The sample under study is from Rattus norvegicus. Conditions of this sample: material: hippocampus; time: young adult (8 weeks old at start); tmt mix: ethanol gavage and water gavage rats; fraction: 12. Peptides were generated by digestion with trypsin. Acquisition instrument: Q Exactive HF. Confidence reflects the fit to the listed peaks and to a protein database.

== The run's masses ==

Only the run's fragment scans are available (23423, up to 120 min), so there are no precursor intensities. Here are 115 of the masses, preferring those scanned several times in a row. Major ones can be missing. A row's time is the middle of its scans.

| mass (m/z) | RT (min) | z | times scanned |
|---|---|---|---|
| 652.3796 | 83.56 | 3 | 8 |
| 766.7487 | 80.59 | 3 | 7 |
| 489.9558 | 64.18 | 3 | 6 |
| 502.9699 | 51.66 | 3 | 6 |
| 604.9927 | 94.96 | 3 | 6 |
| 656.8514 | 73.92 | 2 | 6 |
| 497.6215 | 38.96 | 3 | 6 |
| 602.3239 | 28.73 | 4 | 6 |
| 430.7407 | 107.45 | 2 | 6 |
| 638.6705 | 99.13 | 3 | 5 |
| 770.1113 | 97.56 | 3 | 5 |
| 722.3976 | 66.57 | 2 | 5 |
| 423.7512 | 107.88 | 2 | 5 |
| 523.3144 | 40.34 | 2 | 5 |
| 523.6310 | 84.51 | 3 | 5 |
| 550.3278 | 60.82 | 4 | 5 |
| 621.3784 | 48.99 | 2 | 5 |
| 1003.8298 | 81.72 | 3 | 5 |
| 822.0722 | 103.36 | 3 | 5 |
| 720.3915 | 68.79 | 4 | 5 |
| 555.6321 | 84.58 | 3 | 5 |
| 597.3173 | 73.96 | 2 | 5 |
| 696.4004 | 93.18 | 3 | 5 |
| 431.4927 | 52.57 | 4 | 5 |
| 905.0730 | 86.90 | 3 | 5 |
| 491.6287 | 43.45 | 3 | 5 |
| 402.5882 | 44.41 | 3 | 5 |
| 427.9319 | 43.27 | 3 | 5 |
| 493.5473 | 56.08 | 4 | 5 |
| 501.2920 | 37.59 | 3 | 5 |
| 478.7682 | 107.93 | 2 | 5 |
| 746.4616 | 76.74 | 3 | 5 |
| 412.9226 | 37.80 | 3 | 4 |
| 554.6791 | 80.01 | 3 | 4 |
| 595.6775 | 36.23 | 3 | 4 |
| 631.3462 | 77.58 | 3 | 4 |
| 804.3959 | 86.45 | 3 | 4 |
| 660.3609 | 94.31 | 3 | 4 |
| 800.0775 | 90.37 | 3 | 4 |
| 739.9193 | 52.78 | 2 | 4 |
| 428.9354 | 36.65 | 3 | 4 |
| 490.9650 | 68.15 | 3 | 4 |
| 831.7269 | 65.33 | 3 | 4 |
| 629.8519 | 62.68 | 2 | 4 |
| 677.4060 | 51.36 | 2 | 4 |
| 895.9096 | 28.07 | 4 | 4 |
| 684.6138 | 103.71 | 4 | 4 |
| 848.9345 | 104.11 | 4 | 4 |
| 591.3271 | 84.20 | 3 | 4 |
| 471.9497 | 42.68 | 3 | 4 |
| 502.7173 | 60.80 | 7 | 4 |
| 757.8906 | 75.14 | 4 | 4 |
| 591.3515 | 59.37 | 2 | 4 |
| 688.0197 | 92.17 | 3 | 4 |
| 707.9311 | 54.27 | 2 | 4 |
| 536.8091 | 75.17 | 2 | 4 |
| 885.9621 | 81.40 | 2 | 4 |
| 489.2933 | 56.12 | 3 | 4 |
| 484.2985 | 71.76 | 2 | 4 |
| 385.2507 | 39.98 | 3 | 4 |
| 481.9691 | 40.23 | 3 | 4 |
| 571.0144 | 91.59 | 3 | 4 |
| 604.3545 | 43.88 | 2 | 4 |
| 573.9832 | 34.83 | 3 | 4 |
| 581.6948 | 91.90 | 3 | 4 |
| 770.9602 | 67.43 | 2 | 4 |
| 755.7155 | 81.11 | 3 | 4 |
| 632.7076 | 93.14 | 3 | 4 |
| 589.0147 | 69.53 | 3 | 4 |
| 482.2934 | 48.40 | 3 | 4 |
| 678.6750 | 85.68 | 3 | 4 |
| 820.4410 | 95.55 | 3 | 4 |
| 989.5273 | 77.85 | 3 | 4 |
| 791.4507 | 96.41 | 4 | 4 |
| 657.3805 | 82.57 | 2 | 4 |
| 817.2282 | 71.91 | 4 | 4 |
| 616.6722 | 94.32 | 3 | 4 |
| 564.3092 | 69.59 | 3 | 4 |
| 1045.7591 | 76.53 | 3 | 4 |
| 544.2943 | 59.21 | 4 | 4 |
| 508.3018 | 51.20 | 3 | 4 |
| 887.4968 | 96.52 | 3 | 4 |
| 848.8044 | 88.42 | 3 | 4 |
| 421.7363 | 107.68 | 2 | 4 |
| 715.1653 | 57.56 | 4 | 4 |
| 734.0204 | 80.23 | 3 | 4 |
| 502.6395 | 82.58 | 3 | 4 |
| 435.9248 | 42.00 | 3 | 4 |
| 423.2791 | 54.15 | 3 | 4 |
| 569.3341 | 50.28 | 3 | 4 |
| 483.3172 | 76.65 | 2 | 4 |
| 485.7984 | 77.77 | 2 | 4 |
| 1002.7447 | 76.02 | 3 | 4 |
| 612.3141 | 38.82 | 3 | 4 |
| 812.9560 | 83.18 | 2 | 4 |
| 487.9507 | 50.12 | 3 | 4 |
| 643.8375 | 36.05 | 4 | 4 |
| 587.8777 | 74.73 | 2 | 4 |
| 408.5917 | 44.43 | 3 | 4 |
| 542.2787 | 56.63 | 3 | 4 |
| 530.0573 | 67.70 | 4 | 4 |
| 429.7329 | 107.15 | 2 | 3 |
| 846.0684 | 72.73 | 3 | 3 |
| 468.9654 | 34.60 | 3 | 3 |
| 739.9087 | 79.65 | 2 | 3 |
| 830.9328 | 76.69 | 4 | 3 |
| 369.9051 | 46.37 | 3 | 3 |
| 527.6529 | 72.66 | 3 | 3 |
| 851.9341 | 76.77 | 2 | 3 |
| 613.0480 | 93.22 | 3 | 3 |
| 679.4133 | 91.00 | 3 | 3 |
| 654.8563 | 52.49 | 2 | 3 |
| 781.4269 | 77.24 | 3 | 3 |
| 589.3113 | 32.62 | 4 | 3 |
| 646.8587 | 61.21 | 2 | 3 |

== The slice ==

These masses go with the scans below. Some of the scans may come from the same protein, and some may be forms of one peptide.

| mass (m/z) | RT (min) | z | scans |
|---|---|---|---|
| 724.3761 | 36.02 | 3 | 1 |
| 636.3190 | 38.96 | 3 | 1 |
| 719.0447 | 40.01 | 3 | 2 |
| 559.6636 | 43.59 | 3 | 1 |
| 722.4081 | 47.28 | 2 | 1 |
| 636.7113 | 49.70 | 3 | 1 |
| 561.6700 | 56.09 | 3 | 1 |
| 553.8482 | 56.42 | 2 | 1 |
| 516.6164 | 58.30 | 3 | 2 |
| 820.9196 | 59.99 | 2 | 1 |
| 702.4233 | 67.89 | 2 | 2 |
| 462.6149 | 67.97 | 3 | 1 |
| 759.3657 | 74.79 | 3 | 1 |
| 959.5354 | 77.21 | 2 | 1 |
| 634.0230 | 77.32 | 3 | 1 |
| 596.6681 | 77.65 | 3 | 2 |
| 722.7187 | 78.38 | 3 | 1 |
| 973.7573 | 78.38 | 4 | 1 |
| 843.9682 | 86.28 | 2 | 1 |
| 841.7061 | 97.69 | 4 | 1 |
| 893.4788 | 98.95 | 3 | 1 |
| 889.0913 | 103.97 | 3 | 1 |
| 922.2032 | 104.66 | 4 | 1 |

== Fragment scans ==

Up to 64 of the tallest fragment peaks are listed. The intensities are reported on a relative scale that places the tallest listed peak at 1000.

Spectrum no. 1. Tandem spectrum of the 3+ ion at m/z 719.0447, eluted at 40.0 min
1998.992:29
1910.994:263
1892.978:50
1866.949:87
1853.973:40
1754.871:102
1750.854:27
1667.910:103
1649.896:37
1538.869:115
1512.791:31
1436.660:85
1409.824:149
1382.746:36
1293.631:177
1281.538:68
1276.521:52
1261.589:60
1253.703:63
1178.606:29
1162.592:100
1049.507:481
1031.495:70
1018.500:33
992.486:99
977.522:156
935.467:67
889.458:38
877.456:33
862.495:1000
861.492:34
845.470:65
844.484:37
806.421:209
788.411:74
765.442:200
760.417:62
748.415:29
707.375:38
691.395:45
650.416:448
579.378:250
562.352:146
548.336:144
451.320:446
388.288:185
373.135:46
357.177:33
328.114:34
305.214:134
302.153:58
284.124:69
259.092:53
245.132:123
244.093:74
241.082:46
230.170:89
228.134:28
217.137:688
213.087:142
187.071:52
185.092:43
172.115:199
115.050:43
Matched peaks:
451.320	y1+ +K(tmtpro)
579.378	y2+ +Q
650.416	y3+ +A
765.442	y4+ +D
862.495	y5+ +P
977.522	y6+ +D
1409.824	y7+ +K(tmtpro)
1538.869	y8+ +E
1667.910	y9+ +E
1853.973	y11+ +GE
1910.994	y12+ +G
245.132	b2+ +ML
302.153	b3+ +G
1178.606	b8+
1293.631	b9+ +D
562.352	y2-NH3+
748.415	y4-NH3+
844.484	y5-H2O+
845.470	y5-NH3+
1649.896	y9-H2O+
1892.978	y12-H2O+
217.137	a2+
115.050	internal-GG
185.092	internal-DP-CO
187.071	internal-GE
213.087	internal-DP
228.134	internal-LGG
241.082	internal-EE-H2O
244.093	internal-GGE
259.092	internal-EE
284.124	internal-PDA
328.114	internal-DPD
357.177	internal-LGGE
373.135	internal-GGEE
548.336	internal-K(tmtpro)D
691.395	internal-EEK(tmtpro)
760.417	internal-K(tmtpro)DPD
806.421	internal-EEK(tmtpro)D
305.214	tag ion
Candidate: MLGGEEEK(tmtpro)DPDAQK(tmtpro)
Estimated probability: 99%
Runners-up: none
From: Complexin-2 (Cplx2, P84087)

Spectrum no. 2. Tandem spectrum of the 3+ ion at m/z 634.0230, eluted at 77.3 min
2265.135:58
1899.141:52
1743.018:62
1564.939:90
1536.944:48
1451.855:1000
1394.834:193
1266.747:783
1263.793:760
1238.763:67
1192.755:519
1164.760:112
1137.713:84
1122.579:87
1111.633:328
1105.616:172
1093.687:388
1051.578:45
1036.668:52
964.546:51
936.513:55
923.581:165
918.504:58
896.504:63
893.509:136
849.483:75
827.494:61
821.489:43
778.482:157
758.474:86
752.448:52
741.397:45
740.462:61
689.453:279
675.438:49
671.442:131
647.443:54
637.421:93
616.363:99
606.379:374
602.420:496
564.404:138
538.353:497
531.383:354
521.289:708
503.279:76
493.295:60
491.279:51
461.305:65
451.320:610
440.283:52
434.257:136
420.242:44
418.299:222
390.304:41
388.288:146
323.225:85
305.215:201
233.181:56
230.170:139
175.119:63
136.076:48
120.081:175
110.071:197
Matched peaks:
451.320	y1+ +K(tmtpro)
564.404	y2+ +I
647.443	y3+ +T(-h2o)
778.482	y4+ +M
893.509	y5+ +D
964.546	y6+ +A
1051.578	y7+ +S
418.299	b1+ +(tmtpro)-L
531.383	b2+ +L
602.420	b3+ +A
689.453	b4+ +S
849.483	b5+ +C(cam)
936.513	b6+ +S
1122.579	b8+ +AD
671.442	b4-H2O+
918.504	b6-H2O+
390.304	a1+
821.489	a5+
305.215	tag ion
Candidate: (tmtpro)-LLASC(cam)SADMT(-h2o)IK(tmtpro)
Estimated probability: 90%
Runners-up: none
From: Platelet-activating factor acetylhydrolase IB subunit alpha (Pafah1b1, P63004)

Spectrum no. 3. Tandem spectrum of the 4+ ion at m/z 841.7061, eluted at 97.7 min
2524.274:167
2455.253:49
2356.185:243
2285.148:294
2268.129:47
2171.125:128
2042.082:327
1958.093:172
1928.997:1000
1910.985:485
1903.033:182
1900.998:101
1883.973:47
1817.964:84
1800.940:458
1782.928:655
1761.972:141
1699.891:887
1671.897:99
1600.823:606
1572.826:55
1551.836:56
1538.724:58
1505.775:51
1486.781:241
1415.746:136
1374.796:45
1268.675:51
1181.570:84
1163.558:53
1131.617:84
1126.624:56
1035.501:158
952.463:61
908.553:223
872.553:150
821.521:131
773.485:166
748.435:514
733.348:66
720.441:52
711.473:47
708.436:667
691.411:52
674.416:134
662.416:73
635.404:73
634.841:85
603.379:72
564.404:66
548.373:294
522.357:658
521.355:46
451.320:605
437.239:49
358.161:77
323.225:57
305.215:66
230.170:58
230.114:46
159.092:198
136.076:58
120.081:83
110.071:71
Matched peaks:
451.320	y1+ +K(tmtpro)
522.357	y2+ +A
708.436	y3+ +W
821.521	y4+ +L
908.553	y5+ +S
748.435	b4+
1131.617	b8+
1268.675	b9+ +H
634.841	b9++
1415.746	b10+ +F
1486.781	b11+ +A
1600.823	b12+ +N
1699.891	b13+ +V
1800.940	b14+ +T
1928.997	b15+ +Q
2042.082	b16+ +I
2171.125	b17+ +E
691.411	y3-NH3+
1782.928	b14-H2O+
1910.985	b15-H2O+
2268.129	b18-H2O+
720.441	a4+
1572.826	a12+
1671.897	a13+
1900.998	a15+
230.114	internal-TQ
358.161	internal-IED
110.071	imm H
120.081	imm F
159.092	imm W
305.215	tag ion
Candidate: (tmtpro)-C(cam)LGIPNTAHFANVTQIEDAVSLWAK(tmtpro)
Estimated probability: 99%
Runners-up: none
From: Splicing factor 3a, subunit 3 (Sf3a3, Q4KLI7)

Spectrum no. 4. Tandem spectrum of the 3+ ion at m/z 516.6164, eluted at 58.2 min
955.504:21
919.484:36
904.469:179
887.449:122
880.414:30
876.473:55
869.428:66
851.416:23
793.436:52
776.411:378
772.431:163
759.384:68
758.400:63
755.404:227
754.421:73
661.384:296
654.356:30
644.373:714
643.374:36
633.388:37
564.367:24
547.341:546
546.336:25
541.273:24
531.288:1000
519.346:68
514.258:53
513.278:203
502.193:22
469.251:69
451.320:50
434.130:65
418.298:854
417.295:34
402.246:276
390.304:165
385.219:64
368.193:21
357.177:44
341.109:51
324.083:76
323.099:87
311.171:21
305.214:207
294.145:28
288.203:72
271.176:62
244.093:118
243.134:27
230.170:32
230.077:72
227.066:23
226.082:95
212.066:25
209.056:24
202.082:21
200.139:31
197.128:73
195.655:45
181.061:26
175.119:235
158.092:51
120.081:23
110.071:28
Matched peaks:
175.119	y1+ +R
288.203	y2+ +L
402.246	y3+ +N
531.288	y4+ +E
644.373	y5+ +I
772.431	y6+ +Q
418.298	b1+ +(tmtpro)-L
547.341	b2+ +E
661.384	b3+ +N
776.411	b4+ +D
904.469	b5+ +Q
158.092	y1-NH3+
271.176	y2-NH3+
385.219	y3-NH3+
513.278	y4-H2O+
514.258	y4-NH3+
754.421	y6-H2O+
755.404	y6-NH3+
643.374	b3-H2O+
758.400	b4-H2O+
759.384	b4-NH3+
390.304	a1+
519.346	a2+
633.388	a3+
876.473	a5+
202.082	internal-ND-CO
226.082	internal-EN-H2O
230.077	internal-ND
243.134	internal-IE
244.093	internal-EN
357.177	internal-DQI
305.214	tag ion
Candidate: (tmtpro)-LENDQIENLR
Estimated probability: 99%
Runners-up: none
From: Methionine--tRNA ligase, cytoplasmic (Mars1, D3Z941)

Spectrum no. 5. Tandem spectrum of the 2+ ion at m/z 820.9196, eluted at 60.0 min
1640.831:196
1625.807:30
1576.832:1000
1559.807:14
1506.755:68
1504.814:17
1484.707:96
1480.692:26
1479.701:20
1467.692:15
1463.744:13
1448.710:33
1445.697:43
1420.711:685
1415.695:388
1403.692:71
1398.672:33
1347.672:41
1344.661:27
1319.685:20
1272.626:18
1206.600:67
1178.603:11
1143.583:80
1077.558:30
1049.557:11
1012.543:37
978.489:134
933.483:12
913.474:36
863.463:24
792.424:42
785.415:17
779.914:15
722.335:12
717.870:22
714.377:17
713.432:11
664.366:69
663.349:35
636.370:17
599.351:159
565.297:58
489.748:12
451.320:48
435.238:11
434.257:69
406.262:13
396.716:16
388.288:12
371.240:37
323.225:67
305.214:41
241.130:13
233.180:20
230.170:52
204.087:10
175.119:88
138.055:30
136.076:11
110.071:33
Matched peaks:
175.119	y1+ +R
435.238	y3+ +LM(ox)
663.349	y5+ +VE
434.257	b1+ +(tmtpro)-E
565.297	b2+ +M
664.366	b3+ +V
792.424	b4+ +Q
863.463	b5+ +A
978.489	b6+ +D
1077.558	b7+ +V
1206.600	b8+ +E
1319.685	b9+ +L
371.240	y3-CH4SO+
599.351	y5-CH4SO+
714.377	y6-CH4SO+
785.415	y7-CH4SO+
913.474	y8-CH4SO+
1012.543	y9-CH4SO+
1143.583	y10-CH4SO+
1448.710	b10-H2O+
406.262	a1+
636.370	a3+
1049.557	a7+
1178.603	a8+
1640.831	p+
305.214	tag ion
Candidate: (tmtpro)-EMVQADVELM(ox)R
Estimated probability: 99%
Runners-up: none
From: GDP-mannose 4,6 dehydratase (Gmds, F7FFK9)

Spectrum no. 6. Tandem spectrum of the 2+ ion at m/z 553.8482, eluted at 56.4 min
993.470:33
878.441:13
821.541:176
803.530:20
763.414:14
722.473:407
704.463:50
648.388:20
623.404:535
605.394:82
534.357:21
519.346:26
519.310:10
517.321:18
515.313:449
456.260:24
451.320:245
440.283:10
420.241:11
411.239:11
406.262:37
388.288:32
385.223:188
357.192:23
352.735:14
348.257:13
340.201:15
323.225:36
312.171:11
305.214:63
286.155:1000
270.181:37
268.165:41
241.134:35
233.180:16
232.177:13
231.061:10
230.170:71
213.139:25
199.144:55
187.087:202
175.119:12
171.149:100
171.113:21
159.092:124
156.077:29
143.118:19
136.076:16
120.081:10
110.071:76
Matched peaks:
451.320	y1+ +K(tmtpro)
623.404	y3+ +AT
722.473	y4+ +V
821.541	y5+ +V
286.155	b2+ +VW
385.223	b3+ +V
534.357	y2-H2O+
605.394	y3-H2O+
704.463	y4-H2O+
352.735	y4-H2O++
803.530	y5-H2O+
143.118	internal-VA-CO
171.113	internal-VA
171.149	internal-VV-CO
199.144	internal-VV
270.181	internal-VVA
456.260	internal-WVVA
159.092	imm W
305.214	tag ion
Candidate: VWVVATK(tmtpro)
Estimated probability: 90%
Runners-up: none
From: Platelet-activating factor acetylhydrolase IB subunit alpha (Pafah1b1, P63004)

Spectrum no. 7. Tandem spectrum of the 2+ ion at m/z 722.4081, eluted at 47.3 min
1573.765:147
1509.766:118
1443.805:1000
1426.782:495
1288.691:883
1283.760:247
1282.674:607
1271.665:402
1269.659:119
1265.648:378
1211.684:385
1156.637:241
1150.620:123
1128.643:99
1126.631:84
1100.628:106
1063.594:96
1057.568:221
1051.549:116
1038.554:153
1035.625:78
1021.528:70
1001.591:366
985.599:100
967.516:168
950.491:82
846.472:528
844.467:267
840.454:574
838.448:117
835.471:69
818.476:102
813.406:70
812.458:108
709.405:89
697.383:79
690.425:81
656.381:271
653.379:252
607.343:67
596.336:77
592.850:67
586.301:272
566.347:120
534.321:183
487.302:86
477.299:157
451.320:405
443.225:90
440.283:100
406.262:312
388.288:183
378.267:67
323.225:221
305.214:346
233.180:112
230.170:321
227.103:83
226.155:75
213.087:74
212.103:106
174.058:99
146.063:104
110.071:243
Matched peaks: none
Candidate: no confident match

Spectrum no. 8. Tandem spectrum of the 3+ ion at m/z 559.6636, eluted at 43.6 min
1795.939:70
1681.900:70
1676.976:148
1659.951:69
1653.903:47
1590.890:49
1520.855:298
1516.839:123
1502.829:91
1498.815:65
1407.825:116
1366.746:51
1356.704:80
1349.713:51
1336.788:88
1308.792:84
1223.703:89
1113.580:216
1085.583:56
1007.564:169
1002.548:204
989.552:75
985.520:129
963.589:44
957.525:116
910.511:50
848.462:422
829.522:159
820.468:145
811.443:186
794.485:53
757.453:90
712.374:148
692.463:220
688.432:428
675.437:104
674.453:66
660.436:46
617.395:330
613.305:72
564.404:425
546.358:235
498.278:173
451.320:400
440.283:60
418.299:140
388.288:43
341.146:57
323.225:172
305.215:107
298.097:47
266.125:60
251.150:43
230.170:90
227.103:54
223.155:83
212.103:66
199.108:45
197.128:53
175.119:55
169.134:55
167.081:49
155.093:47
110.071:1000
Matched peaks:
451.320	y1+ +K(tmtpro)
564.404	y2+ +L
692.463	y3+ +Q
829.522	y4+ +H
989.552	y5+ +C(cam)
418.299	b1+ +(tmtpro)-L
546.358	b2+ +Q
617.395	b3+ +A
688.432	b4+ +A
848.462	b5+ +C(cam)
985.520	b6+ +H
1113.580	b7+ +Q
674.453	y3-H2O+
675.437	y3-NH3+
660.436	a4+
820.468	a5+
957.525	a6+
1085.583	a7+
1676.976	p+
266.125	internal-HQ
298.097	internal-C(cam)H
110.071	imm H
305.215	tag ion
Candidate: (tmtpro)-LQAAC(cam)HQLK(tmtpro)
Estimated probability: 99%
Runners-up: none
From: Nucleolar protein 6 (Nol6, A0A0G2QC27)

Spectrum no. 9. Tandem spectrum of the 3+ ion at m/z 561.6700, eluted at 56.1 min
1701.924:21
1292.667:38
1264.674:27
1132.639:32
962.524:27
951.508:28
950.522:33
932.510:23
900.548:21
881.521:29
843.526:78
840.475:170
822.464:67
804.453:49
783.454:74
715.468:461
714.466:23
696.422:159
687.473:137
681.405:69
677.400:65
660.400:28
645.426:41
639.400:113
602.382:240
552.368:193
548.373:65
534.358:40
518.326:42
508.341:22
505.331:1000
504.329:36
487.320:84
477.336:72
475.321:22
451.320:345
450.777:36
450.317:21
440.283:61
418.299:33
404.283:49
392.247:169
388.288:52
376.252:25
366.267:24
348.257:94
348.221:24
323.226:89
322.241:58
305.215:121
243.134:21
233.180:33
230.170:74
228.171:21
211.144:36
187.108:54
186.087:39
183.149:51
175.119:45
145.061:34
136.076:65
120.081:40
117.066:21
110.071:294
Matched peaks:
451.320	y1+ +K(tmtpro)
552.368	y2+ +T
639.400	y3+ +S
696.422	y4+ +G
783.454	y5+ +S
840.475	y6+ +G
392.247	b1+ +(tmtpro)-S
505.331	b2+ +L
602.382	b3+ +P
715.468	b4+ +L
843.526	b5+ +Q
900.548	b6+ +G
534.358	y2-H2O+
822.464	y6-H2O+
950.522	y7-H2O+
951.508	y7-NH3+
487.320	b2-H2O+
477.336	a2+
687.473	a4+
117.066	internal-GS-CO
145.061	internal-GS
183.149	internal-LP-CO
186.087	internal-QG
211.144	internal-LP
305.215	tag ion
Candidate: (tmtpro)-SLPLQGSGSTK(tmtpro)
Estimated probability: 99%
Runners-up: none
From: A-kinase anchoring protein 9 (Akap9, A0A0G2K548)

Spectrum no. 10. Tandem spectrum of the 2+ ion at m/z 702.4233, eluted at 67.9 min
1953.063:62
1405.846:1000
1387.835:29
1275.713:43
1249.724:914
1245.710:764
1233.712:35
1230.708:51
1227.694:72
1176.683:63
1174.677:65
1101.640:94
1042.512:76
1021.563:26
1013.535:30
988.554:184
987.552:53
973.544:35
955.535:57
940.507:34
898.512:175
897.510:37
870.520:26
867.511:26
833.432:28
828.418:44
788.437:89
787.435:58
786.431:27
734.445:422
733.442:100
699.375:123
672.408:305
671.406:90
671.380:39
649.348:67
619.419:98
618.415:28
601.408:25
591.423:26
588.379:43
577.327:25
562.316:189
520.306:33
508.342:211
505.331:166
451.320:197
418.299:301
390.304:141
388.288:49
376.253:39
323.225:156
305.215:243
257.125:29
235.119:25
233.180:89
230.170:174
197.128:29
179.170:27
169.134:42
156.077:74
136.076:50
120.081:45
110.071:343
Matched peaks:
451.320	y1+ +K(tmtpro)
508.342	y2+ +G
671.406	y3+ +Y
786.431	y4+ +D
418.299	b1+ +(tmtpro)-L
505.331	b2+ +S
618.415	b3+ +L
733.442	b4+ +D
390.304	a1+
136.076	imm Y
305.215	tag ion
Candidate: (tmtpro)-LSLDYGK(tmtpro)
Estimated probability: 99%
Runners-up: none
From: Tubulin alpha-8 chain (Tuba8, Q6AY56)

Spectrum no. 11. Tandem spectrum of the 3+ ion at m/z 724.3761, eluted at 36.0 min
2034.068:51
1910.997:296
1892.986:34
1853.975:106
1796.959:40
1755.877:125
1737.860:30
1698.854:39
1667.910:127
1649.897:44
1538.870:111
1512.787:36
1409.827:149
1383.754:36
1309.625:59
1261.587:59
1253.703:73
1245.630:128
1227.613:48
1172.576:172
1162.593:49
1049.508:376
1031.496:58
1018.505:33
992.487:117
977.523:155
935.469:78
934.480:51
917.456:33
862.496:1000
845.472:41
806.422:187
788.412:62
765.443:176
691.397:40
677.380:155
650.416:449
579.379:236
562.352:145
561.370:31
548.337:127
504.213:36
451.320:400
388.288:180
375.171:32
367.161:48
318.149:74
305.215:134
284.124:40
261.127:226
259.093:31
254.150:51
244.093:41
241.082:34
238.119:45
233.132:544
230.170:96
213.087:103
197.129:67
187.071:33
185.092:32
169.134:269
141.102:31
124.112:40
Compared with scan 1, the neutral mass is about 15.99 Da heavier. The peaks in common include scan 1's y4+, y5+, y6+, y7+, y8+, y9+, y11+ and y12+. Moved by the same mass: that scan's b2+ to 261.127, b3+ to 318.149, b9+ to 1309.625.
Matched peaks:
451.320	y1+ +K(tmtpro)
579.379	y2+ +Q
650.416	y3+ +A
765.443	y4+ +D
862.496	y5+ +P
977.523	y6+ +D
1409.827	y7+ +K(tmtpro)
1538.870	y8+ +E
1667.910	y9+ +E
1796.959	y10+ +E
1853.975	y11+ +G
1910.997	y12+ +G
261.127	b2+ +M(ox)L
318.149	b3+ +G
375.171	b4+ +G
504.213	b5+ +E
1309.625	b9+
561.370	y2-H2O+
562.352	y2-NH3+
845.472	y5-NH3+
1649.897	y9-H2O+
1892.986	y12-H2O+
197.129	b2-CH4SO+
254.150	b3-CH4SO+
1245.630	b9-CH4SO+
233.132	a2+
185.092	internal-DP-CO
187.071	internal-GE
213.087	internal-DP
241.082	internal-EE-H2O
244.093	internal-GGE
259.093	internal-EE
284.124	internal-PDA
548.337	internal-K(tmtpro)D
677.380	internal-EK(tmtpro)D
691.397	internal-EEK(tmtpro)
806.422	internal-EEK(tmtpro)D
305.215	tag ion
Candidate: M(ox)LGGEEEK(tmtpro)DPDAQK(tmtpro)
Estimated probability: 99%
Runners-up: none
From: Complexin-2 (Cplx2, P84087)

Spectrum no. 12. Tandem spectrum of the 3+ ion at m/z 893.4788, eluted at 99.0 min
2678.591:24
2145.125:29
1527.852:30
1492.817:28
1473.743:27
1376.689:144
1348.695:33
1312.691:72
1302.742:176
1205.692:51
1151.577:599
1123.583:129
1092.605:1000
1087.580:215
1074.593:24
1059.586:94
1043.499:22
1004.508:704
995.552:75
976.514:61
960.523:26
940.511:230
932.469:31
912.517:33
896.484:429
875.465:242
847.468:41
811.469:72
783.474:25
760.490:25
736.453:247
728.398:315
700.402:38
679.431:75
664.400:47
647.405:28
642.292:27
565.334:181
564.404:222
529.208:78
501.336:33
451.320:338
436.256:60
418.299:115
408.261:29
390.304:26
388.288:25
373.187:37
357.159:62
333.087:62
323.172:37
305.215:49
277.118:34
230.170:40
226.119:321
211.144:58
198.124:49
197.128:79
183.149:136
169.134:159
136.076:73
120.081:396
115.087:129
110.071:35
Matched peaks:
451.320	y1+ +K(tmtpro)
564.404	y2+ +I
679.431	y3+ +D
736.453	y4+ +G
896.484	y5+ +C(cam)
995.552	y6+ +V
1092.605	y7+ +P
1205.692	y8+ +L
1302.742	y9+ +P
1527.852	y11+ +PQ
418.299	b1+ +(tmtpro)-L
565.334	b2+ +M(ox)
728.398	b3+ +Y
875.465	b4+ +F
1004.508	b5+ +E
1151.577	b6+ +F
1376.689	b8+ +PQ
1473.743	b9+ +P
1074.593	y7-H2O+
501.336	b2-CH4SO+
664.400	b3-CH4SO+
811.469	b4-CH4SO+
940.511	b5-CH4SO+
1087.580	b6-CH4SO+
1312.691	b8-CH4SO+
390.304	a1+
700.402	a3+
847.468	a4+
976.514	a5+
1123.583	a6+
1348.695	a8+
169.134	internal-PV-CO
183.149	internal-PL-CO
197.128	internal-PV
198.124	internal-PQ-CO
211.144	internal-PL
226.119	internal-PQ
277.118	internal-FE
323.172	internal-PQP
333.087	internal-C(cam)GD
357.159	internal-PVC(cam)
373.187	internal-FPQ
436.256	internal-PQPL
529.208	internal-PVC(cam)GD
642.292	internal-PVC(cam)GDI
120.081	imm F
136.076	imm Y
305.215	tag ion
Candidate: (tmtpro)-LM(ox)YFEFPQPLPVC(cam)GDIK(tmtpro)
Estimated probability: 99%
Runners-up: none
From: Phosphatidylinositol 3,4,5-trisphosphate 3-phosphatase and dual-specificity protein phosphatase PTEN (Pten, O54857)

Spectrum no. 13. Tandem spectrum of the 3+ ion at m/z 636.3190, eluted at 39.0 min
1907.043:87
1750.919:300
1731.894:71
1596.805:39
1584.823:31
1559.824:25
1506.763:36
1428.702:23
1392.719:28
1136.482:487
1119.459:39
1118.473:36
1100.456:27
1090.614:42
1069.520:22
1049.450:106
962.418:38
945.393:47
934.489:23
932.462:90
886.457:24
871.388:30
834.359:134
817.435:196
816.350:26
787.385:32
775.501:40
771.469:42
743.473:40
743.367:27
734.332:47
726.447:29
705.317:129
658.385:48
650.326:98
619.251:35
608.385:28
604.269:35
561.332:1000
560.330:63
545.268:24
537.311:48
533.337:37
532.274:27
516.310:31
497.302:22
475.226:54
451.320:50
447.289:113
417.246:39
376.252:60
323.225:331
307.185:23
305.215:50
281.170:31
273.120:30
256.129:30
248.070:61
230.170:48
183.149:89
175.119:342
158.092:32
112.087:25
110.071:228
Matched peaks:
175.119	y1+ +R
475.226	y4+ +NAD
604.269	y5+ +E
705.317	y6+ +T
834.359	y7+ +E
962.418	y8+ +Q
1049.450	y9+ +S
1136.482	y10+ +S
376.252	b1+ +(tmtpro)-A
447.289	b2+ +A
561.332	b3+ +N
658.385	b4+ +P
771.469	b5+ +I
158.092	y1-NH3+
273.120	y2-NH3+
816.350	y7-H2O+
945.393	y8-NH3+
1118.473	y10-H2O+
1119.459	y10-NH3+
533.337	a3+
743.473	a5+
112.087	imm R-NH3
305.215	tag ion
Candidate: (tmtpro)-AANPISSQETENADR
Estimated probability: 99%
Runners-up: none
From: Transient receptor potential cation channel subfamily M member 3 (Trpm3, A0A8I6ALW5)

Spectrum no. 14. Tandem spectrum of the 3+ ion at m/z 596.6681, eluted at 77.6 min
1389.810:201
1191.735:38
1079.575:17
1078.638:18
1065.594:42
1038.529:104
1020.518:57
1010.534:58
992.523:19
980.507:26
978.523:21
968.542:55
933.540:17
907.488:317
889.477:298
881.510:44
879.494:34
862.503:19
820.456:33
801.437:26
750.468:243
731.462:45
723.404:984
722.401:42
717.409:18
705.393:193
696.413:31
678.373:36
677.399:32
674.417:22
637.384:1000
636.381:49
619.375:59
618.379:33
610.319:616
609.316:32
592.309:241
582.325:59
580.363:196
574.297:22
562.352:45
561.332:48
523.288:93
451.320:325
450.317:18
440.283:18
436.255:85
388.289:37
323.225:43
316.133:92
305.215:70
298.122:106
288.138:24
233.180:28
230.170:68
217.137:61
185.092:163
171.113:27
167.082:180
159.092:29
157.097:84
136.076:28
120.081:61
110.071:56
Matched peaks:
451.320	y1+ +K(tmtpro)
580.363	y2+ +E
637.384	y3+ +G
750.468	y4+ +I
881.510	y5+ +M
968.542	y6+ +S
1065.594	y7+ +P
436.255	b1+ +(tmtpro)-M
523.288	b2+ +S
610.319	b3+ +S
723.404	b4+ +I
820.456	b5+ +P
907.488	b6+ +S
1038.529	b7+ +M
562.352	y2-H2O+
619.375	y3-H2O+
592.309	b3-H2O+
705.393	b4-H2O+
889.477	b6-H2O+
1020.518	b7-H2O+
582.325	a3+
879.494	a6+
1010.534	a7+
157.097	internal-PS-CO
167.082	internal-PS-H2O
171.113	internal-IG
185.092	internal-PS
298.122	internal-PSM-H2O
316.133	internal-PSM
305.215	tag ion
Candidate: (tmtpro)-MSSIPSMIGEK(tmtpro)
Estimated probability: 99%
Runners-up: none
From: RCG59981 (Elfn2, A6HSL8)

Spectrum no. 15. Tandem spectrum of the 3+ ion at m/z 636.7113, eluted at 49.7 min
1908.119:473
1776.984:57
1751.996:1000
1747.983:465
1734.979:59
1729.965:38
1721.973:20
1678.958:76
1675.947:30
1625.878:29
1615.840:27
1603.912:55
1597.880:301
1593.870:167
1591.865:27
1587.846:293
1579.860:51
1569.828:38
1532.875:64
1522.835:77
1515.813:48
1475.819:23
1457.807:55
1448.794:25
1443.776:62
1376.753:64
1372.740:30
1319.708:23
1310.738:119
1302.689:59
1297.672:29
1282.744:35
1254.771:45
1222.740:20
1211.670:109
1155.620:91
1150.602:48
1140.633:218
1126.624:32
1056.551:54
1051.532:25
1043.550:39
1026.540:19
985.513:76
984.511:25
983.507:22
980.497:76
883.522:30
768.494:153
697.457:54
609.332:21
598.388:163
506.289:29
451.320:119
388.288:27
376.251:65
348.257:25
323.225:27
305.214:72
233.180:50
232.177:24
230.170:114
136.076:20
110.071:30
Matched peaks:
451.320	y1+ +K(tmtpro)
598.388	y2+ +F
697.457	y3+ +V
883.522	y5+ +GE
1211.670	b5+
1310.738	b6+ +V
1457.807	b7+ +F
1282.744	a6+
1908.119	p+
305.214	tag ion
Candidate: (tmtpro)-C(cam)QK(tmtpro)GEVFK(tmtpro)
Estimated probability: 90%
Runners-up: none
From: RCG60262 (rCG_60262, A6HRD3)

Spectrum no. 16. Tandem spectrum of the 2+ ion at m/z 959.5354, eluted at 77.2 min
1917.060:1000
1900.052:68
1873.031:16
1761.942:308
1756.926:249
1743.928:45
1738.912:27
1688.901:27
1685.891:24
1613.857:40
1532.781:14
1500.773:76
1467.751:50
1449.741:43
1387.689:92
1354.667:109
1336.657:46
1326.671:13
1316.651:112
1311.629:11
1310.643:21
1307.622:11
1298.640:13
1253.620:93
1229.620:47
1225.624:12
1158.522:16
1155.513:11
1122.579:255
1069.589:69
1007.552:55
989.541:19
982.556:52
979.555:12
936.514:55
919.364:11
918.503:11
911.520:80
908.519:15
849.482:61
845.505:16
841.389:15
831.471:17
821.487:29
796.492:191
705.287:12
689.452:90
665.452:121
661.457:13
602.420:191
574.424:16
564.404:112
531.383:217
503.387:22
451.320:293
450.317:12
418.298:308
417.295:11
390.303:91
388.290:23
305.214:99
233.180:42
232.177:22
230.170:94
Against scan 2, this peptide measures about 18.01 Da heavier. Shared peaks include that scan's b2+, b3+, b4+, b5+, b6+, b8+, y1+ and y2+. Moved by the same mass: scan 2's y3+ to 665.452, y4+ to 796.492, y5+ to 911.520, y6+ to 982.556, y7+ to 1069.589.
Matched peaks:
451.320	y1+ +K(tmtpro)
564.404	y2+ +I
665.452	y3+ +T
796.492	y4+ +M
911.520	y5+ +D
982.556	y6+ +A
1069.589	y7+ +S
1229.620	y8+ +C(cam)
1316.651	y9+ +S
1387.689	y10+ +A
1500.773	y11+ +L
418.298	b1+ +(tmtpro)-L
531.383	b2+ +L
602.420	b3+ +A
689.452	b4+ +S
849.482	b5+ +C(cam)
936.514	b6+ +S
1007.552	b7+ +A
1122.579	b8+ +D
1253.620	b9+ +M
1354.667	b10+ +T
1467.751	b11+ +I
1298.640	y9-H2O+
831.471	b5-H2O+
918.503	b6-H2O+
989.541	b7-H2O+
1336.657	b10-H2O+
1449.741	b11-H2O+
390.303	a1+
503.387	a2+
574.424	a3+
661.457	a4+
821.487	a5+
908.519	a6+
979.555	a7+
1225.624	a9+
1326.671	a10+
305.214	tag ion
Candidate: (tmtpro)-LLASC(cam)SADMTIK(tmtpro)
Estimated probability: 99%
Runners-up: none
From: Platelet-activating factor acetylhydrolase IB subunit alpha (Pafah1b1, P63004)

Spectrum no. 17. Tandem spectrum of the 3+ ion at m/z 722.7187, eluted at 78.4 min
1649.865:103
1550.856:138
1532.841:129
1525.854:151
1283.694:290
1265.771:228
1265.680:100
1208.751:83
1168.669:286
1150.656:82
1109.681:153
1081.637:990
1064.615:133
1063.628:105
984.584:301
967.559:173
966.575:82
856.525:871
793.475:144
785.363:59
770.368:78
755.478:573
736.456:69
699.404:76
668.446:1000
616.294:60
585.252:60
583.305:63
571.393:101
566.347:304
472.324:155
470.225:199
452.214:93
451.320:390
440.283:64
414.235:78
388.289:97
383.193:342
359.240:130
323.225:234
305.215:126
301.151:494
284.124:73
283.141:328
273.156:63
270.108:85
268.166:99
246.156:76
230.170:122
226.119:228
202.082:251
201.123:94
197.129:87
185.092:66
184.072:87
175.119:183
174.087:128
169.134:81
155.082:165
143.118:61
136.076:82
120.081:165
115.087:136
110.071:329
Matched peaks:
175.119	y1+ +R
246.156	y2+ +A
359.240	y3+ +L
472.324	y4+ +I
571.393	y5+ +V
668.446	y6+ +P
755.478	y7+ +S
856.525	y8+ +T
984.584	y9+ +Q
1081.637	y10+ +P
1168.669	y11+ +S
1283.694	y12+ +D
1550.856	y15+ +PGL
202.082	b2+ +NS
301.151	b3+ +V
414.235	b4+ +L
616.294	b6+ +SD
770.368	b8+ +PG
966.575	y9-H2O+
967.559	y9-NH3+
1063.628	y10-H2O+
1064.615	y10-NH3+
1150.656	y11-H2O+
1265.680	y12-H2O+
1532.841	y15-H2O+
184.072	b2-H2O+
283.141	b3-H2O+
284.124	b3-NH3+
174.087	a2+
273.156	a3+
155.082	internal-PG
169.134	internal-PV-CO
185.092	internal-SP
197.129	internal-PV
201.123	internal-LS
226.119	internal-PQ
268.166	internal-PGL
270.108	internal-DPG
383.193	internal-DPGL
470.225	internal-PGLDS
Candidate: NSVLSDPGLDSPQTSPVILAR
Estimated probability: 99%
Runners-up: none
From: Rho guanine nucleotide exchange factor 11 (Arhgef11, Q9ES67)

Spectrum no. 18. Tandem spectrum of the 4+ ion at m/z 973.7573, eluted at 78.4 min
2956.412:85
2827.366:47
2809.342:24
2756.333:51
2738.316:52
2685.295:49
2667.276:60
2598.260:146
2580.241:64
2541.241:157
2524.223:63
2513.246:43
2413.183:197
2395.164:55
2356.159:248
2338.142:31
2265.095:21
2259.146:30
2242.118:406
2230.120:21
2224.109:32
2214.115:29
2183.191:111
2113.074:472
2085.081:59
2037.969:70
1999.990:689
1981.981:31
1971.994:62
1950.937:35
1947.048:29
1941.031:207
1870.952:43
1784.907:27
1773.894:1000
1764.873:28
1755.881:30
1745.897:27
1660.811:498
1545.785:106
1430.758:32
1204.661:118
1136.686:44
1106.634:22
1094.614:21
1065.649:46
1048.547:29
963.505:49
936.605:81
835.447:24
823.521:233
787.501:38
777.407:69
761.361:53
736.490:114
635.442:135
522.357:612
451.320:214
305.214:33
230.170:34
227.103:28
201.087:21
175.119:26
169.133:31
Matched peaks:
451.320	y1+ +K(tmtpro)
522.357	y2+ +A
635.442	y3+ +I
736.490	y4+ +T
823.521	y5+ +S
936.605	y6+ +I
1065.649	y7+ +E
1136.686	y8+ +A
777.407	b6+
1204.661	b10+
1430.758	b12+ +PE
1545.785	b13+ +D
1660.811	b14+ +D
1773.894	b15+ +L
1870.952	b16+ +P
1999.990	b17+ +E
2113.074	b18+ +I
2242.118	b19+ +E
2356.159	b20+ +N
2413.183	b21+ +G
2541.241	b22+ +Q
2598.260	b23+ +G
2685.295	b24+ +S
2756.333	b25+ +A
2827.366	b26+ +A
2956.412	b27+ +E
1755.881	b15-H2O+
1981.981	b17-H2O+
2224.109	b19-H2O+
2338.142	b20-H2O+
2395.164	b21-H2O+
2524.223	b22-NH3+
2580.241	b23-H2O+
2667.276	b24-H2O+
2738.316	b25-H2O+
2809.342	b26-H2O+
1745.897	a15+
1971.994	a17+
2085.081	a18+
2214.115	a19+
2513.246	a22+
201.087	internal-AE
227.103	internal-PE
305.214	tag ion
Candidate: (tmtpro)-TGAAGDSLARPEDDLPEIENGQGSAAEISTIAK(tmtpro)
Estimated probability: 99%
Runners-up: none
From: RCG59981 (Elfn2, A6HSL8)

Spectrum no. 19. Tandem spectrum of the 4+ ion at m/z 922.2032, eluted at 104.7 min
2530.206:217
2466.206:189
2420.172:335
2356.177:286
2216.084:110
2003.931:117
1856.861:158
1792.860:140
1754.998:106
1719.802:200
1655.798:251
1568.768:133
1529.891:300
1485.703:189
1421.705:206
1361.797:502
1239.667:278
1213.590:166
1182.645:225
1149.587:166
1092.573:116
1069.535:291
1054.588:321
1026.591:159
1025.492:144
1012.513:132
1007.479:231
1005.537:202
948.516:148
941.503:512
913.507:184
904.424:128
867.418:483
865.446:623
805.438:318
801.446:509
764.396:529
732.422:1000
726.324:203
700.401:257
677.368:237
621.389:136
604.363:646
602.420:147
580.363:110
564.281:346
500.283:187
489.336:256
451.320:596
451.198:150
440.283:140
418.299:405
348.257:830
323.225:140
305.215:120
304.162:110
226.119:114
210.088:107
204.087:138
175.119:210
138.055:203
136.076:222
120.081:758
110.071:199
Matched peaks:
175.119	y1+ +R
304.162	y2+ +E
451.198	y3+ +M(ox)
564.281	y4+ +L
677.368	y5+ +L
764.396	y6+ +S
1012.513	y8+ +FT
1069.535	y9+ +G
1213.590	y11+ +GS
1485.703	y15+
1719.802	y17+ +SF
1856.861	y18+ +H
2003.931	y19+ +F
418.299	b1+ +(tmtpro)-L
865.446	b5+
500.283	y4-CH4SO+
700.401	y6-CH4SO+
801.446	y7-CH4SO+
948.516	y8-CH4SO+
1005.537	y9-CH4SO+
1092.573	y10-CH4SO+
1149.587	y11-CH4SO+
1421.705	y15-CH4SO+
1568.768	y16-CH4SO+
1655.798	y17-CH4SO+
1792.860	y18-CH4SO+
110.071	imm H
120.081	imm F
305.215	tag ion
Candidate: (tmtpro)-LTDAC(cam)SGLQ(deam)GFLIFHSFGGGTGSGFTSLLM(ox)ER at M+1
Estimated probability: 70%
Runners-up: (tmtpro)-LTDAC(cam)SGLQGFLIFHSFGGGTGSGFTSLLM(ox)ER at M+2 - 15%
From: Tubulin alpha-8 chain (Tuba8, Q6AY56)

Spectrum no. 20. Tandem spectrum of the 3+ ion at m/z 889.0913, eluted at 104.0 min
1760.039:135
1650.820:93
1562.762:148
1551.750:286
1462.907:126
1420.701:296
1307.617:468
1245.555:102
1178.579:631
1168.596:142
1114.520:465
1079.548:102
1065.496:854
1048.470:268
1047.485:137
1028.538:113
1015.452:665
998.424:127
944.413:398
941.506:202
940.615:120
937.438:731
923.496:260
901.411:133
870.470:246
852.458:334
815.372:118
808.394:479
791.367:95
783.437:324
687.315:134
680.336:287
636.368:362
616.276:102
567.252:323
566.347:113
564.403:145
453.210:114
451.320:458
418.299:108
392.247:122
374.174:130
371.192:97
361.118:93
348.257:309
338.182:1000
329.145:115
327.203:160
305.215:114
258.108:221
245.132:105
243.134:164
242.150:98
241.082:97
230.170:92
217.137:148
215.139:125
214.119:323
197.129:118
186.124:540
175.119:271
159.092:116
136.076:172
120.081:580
Matched peaks:
175.119	y1+ +R
338.182	y2+ +Y
453.210	y3+ +D
567.252	y4+ +N
680.336	y5+ +I
808.394	y6+ +Q
937.438	y7+ +E
1065.496	y8+ +Q
1178.579	y9+ +I
1307.617	y10+ +E
1420.701	y11+ +L
1551.750	y12+ +M
1650.820	y13+ +V
214.119	b2+ +NV
327.203	b3+ +L
616.276	b5+ +C(cam)E
687.315	b6+ +A
815.372	b7+ +Q
944.413	b8+ +E
1015.452	b9+ +A
1114.520	b10+ +V
1245.555	b11+ +M
791.367	y6-NH3+
1047.485	y8-H2O+
1048.470	y8-NH3+
998.424	b9-NH3+
186.124	a2+
215.139	internal-LE-CO
217.137	internal-ML-CO
242.150	internal-IQ
243.134	internal-LE
245.132	internal-ML
258.108	internal-QE
329.145	internal-EAQ
361.118	internal-C(cam)EA
371.192	internal-EIQ
374.174	internal-MLE
136.076	imm Y
Candidate: NVLC(cam)EAQEAVMLEIQEQINDYR
Estimated probability: 99%
Runners-up: none
From: Rho guanine nucleotide exchange factor 11 (Arhgef11, Q9ES67)

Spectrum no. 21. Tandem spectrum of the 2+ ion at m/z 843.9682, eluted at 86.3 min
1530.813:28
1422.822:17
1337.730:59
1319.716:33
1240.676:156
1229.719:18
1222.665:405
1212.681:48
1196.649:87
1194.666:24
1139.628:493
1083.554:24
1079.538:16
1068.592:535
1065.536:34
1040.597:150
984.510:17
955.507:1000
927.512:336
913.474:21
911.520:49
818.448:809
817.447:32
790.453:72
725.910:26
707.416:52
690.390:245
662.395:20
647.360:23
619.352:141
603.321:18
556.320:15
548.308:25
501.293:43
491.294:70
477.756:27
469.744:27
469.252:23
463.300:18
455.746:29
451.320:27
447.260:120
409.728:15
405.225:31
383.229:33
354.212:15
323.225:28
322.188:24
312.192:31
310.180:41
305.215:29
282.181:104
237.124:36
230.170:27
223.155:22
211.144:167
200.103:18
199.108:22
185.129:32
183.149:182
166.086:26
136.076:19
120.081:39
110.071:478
Matched peaks:
166.086	y1+ +F
237.124	y2+ +A
447.260	y4+ +PL
548.308	y5+ +T
1196.649	y11+
491.294	b1+ +(tmtpro)-W
619.352	b2+ +Q
690.390	b3+ +A
818.448	b4+ +Q
955.507	b5+ +H
1068.592	b6+ +L
1139.628	b7+ +A
1240.676	b8+ +T
1337.730	b9+ +P
725.910	b10++ +L
1222.665	b8-H2O+
1319.716	b9-H2O+
463.300	a1+
662.395	a3+
790.453	a4+
927.512	a5+
1040.597	a6+
1212.681	a8+
183.149	internal-PL-CO
185.129	internal-LA
199.108	internal-TP
200.103	internal-QA
211.144	internal-PL
282.181	internal-PLA
312.192	internal-TPL
322.188	internal-HLA
383.229	internal-LATP
110.071	imm H
120.081	imm F
305.215	tag ion
Candidate: (tmtpro)-WQAQHLATPLAF
Estimated probability: 99%
Runners-up: none
From: NAD-dependent protein deacylase sirtuin-5, mitochondrial (Sirt5, Q68FX9)

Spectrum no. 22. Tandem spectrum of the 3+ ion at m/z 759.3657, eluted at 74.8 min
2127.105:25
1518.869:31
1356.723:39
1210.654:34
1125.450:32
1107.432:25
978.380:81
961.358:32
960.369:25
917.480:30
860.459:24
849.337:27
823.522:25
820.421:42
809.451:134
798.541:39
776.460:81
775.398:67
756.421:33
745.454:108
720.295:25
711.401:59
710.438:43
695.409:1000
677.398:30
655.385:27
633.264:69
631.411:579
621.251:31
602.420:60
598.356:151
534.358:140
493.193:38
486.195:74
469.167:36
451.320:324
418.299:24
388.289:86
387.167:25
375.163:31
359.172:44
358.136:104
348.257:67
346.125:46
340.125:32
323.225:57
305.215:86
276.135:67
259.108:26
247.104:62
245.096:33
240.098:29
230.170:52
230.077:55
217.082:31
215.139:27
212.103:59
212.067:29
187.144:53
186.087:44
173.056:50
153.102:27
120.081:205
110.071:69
Matched peaks:
451.320	y1+ +K(tmtpro)
598.356	y2+ +M(ox)
695.409	y3+ +P
809.451	y4+ +N
173.056	b2+ +DG
230.077	b3+ +G
358.136	b4+ +Q
486.195	b5+ +Q
633.264	b6+ +F
720.295	b7+ +S
849.337	b8+ +E
978.380	b9+ +E
1125.450	b10+ +F
534.358	y2-CH4SO+
631.411	y3-CH4SO+
677.398	y3-H2O+
745.454	y4-CH4SO+
212.067	b3-H2O+
340.125	b4-H2O+
469.167	b5-NH3+
960.369	b9-H2O+
961.358	b9-NH3+
1107.432	b10-H2O+
186.087	internal-GQ
187.144	internal-TL-CO
212.103	internal-NP
215.139	internal-TL
217.082	internal-SE
245.096	internal-PM(ox)
276.135	internal-QF
346.125	internal-SEE
493.193	internal-FSEE
120.081	imm F
305.215	tag ion
Candidate: DGGQQFSEEFQTLNPM(ox)K(tmtpro)
Estimated probability: 99%
Runners-up: none
From: Maleylacetoacetate isomerase (Gstz1, P57113)

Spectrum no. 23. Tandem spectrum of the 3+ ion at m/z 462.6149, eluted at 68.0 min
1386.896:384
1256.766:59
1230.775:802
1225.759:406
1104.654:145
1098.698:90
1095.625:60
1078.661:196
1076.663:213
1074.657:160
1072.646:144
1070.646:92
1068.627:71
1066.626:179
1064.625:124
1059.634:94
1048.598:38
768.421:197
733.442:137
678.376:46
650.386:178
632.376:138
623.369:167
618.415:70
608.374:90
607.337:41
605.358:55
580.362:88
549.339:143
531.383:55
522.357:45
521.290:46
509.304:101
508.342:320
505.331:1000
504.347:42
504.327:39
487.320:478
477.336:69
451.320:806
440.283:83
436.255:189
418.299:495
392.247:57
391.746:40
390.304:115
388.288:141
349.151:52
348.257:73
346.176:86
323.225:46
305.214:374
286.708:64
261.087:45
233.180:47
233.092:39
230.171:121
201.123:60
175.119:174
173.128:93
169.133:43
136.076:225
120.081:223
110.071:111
Matched peaks:
451.320	y1+ +K(tmtpro)
508.342	y2+ +G
623.369	y3+ +D
436.255	b1+ +(tmtpro)-M
549.339	b2+ +I
650.386	b3+ +T
605.358	y3-H2O+
632.376	b3-H2O+
305.214	tag ion
Candidate: (tmtpro)-MITIDGK(tmtpro)
Estimated probability: 90%
Runners-up: none
From: Ras-related protein Rab-2A (Rab2a, P05712)

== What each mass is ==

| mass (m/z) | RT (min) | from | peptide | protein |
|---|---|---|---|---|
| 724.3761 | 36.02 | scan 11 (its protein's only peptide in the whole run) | M(ox)LGGEEEK(tmtpro)DPDAQK(tmtpro) | Cplx2 (rests on one peptide) |
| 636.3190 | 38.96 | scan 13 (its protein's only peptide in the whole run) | (tmtpro)-AANPISSQETENADR | Trpm3 (rests on one peptide) |
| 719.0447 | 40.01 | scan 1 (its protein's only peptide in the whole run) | MLGGEEEK(tmtpro)DPDAQK(tmtpro) | Cplx2 (rests on one peptide) |
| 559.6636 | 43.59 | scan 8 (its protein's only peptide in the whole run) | (tmtpro)-LQAAC(cam)HQLK(tmtpro) | Nol6 (rests on one peptide) |
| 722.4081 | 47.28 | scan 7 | unassigned | - |
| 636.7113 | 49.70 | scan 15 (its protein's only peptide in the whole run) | (tmtpro)-C(cam)QK(tmtpro)GEVFK(tmtpro) | RCG60262 (A6HRD3) (rests on one peptide) |
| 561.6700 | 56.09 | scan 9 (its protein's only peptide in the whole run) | (tmtpro)-SLPLQGSGSTK(tmtpro) | Akap9 (rests on one peptide) |
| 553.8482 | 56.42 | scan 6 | VWVVATK(tmtpro) | Pafah1b1 |
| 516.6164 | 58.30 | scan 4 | (tmtpro)-LENDQIENLR | Mars1 |
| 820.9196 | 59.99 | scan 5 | (tmtpro)-EMVQADVELM(ox)R | Gmds |
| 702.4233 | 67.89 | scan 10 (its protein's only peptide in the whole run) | (tmtpro)-LSLDYGK(tmtpro) | Tuba8 (rests on one peptide) |
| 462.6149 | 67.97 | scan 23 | (tmtpro)-MITIDGK(tmtpro) | Rab2a |
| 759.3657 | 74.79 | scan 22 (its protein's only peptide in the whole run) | DGGQQFSEEFQTLNPM(ox)K(tmtpro) | Gstz1 (rests on one peptide) |
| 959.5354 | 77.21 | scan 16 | (tmtpro)-LLASC(cam)SADMTIK(tmtpro) | Pafah1b1 |
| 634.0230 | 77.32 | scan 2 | (tmtpro)-LLASC(cam)SADMT(-h2o)IK(tmtpro) | Pafah1b1 |
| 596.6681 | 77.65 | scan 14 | (tmtpro)-MSSIPSMIGEK(tmtpro) | Elfn2 |
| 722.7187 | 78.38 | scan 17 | NSVLSDPGLDSPQTSPVILAR | Arhgef11 |
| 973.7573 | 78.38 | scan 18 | (tmtpro)-TGAAGDSLARPEDDLPEIENGQGSAAEISTIAK(tmtpro) | Elfn2 |
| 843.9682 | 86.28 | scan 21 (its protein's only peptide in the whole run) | (tmtpro)-WQAQHLATPLAF | Sirt5 (rests on one peptide) |
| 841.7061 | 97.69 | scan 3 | (tmtpro)-C(cam)LGIPNTAHFANVTQIEDAVSLWAK(tmtpro) | Sf3a3 |
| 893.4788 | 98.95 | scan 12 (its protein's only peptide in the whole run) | (tmtpro)-LM(ox)YFEFPQPLPVC(cam)GDIK(tmtpro) | Pten (rests on one peptide) |
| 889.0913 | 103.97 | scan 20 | NVLC(cam)EAQEAVMLEIQEQINDYR | Arhgef11 |
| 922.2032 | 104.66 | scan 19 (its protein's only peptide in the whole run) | (tmtpro)-LTDAC(cam)SGLQ(deam)GFLIFHSFGGGTGSGFTSLLM(ox)ER at M+1 (uncertain) | Tuba8 (rests on one peptide) |

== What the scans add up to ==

- Scans 2, 6 and 16: 2 peptides of Platelet-activating factor acetylhydrolase IB subunit alpha (Pafah1b1, P63004). These scans cover residues 164-175 and 260-266 of its 410 residues.
- Scans 10 and 19: 2 peptides of Tubulin alpha-8 chain (Tuba8, Q6AY56). These scans cover residues 125-163 of its 449 residues.
- Scans 14 and 18: 2 peptides of RCG59981 (Elfn2, A6HSL8). These scans cover residues 470-480 and 507-539 of its 881 residues.
- Scans 17 and 20: 2 peptides of Rho guanine nucleotide exchange factor 11 (Arhgef11, Q9ES67). These scans cover residues 258-278 and 416-437 of its 1527 residues.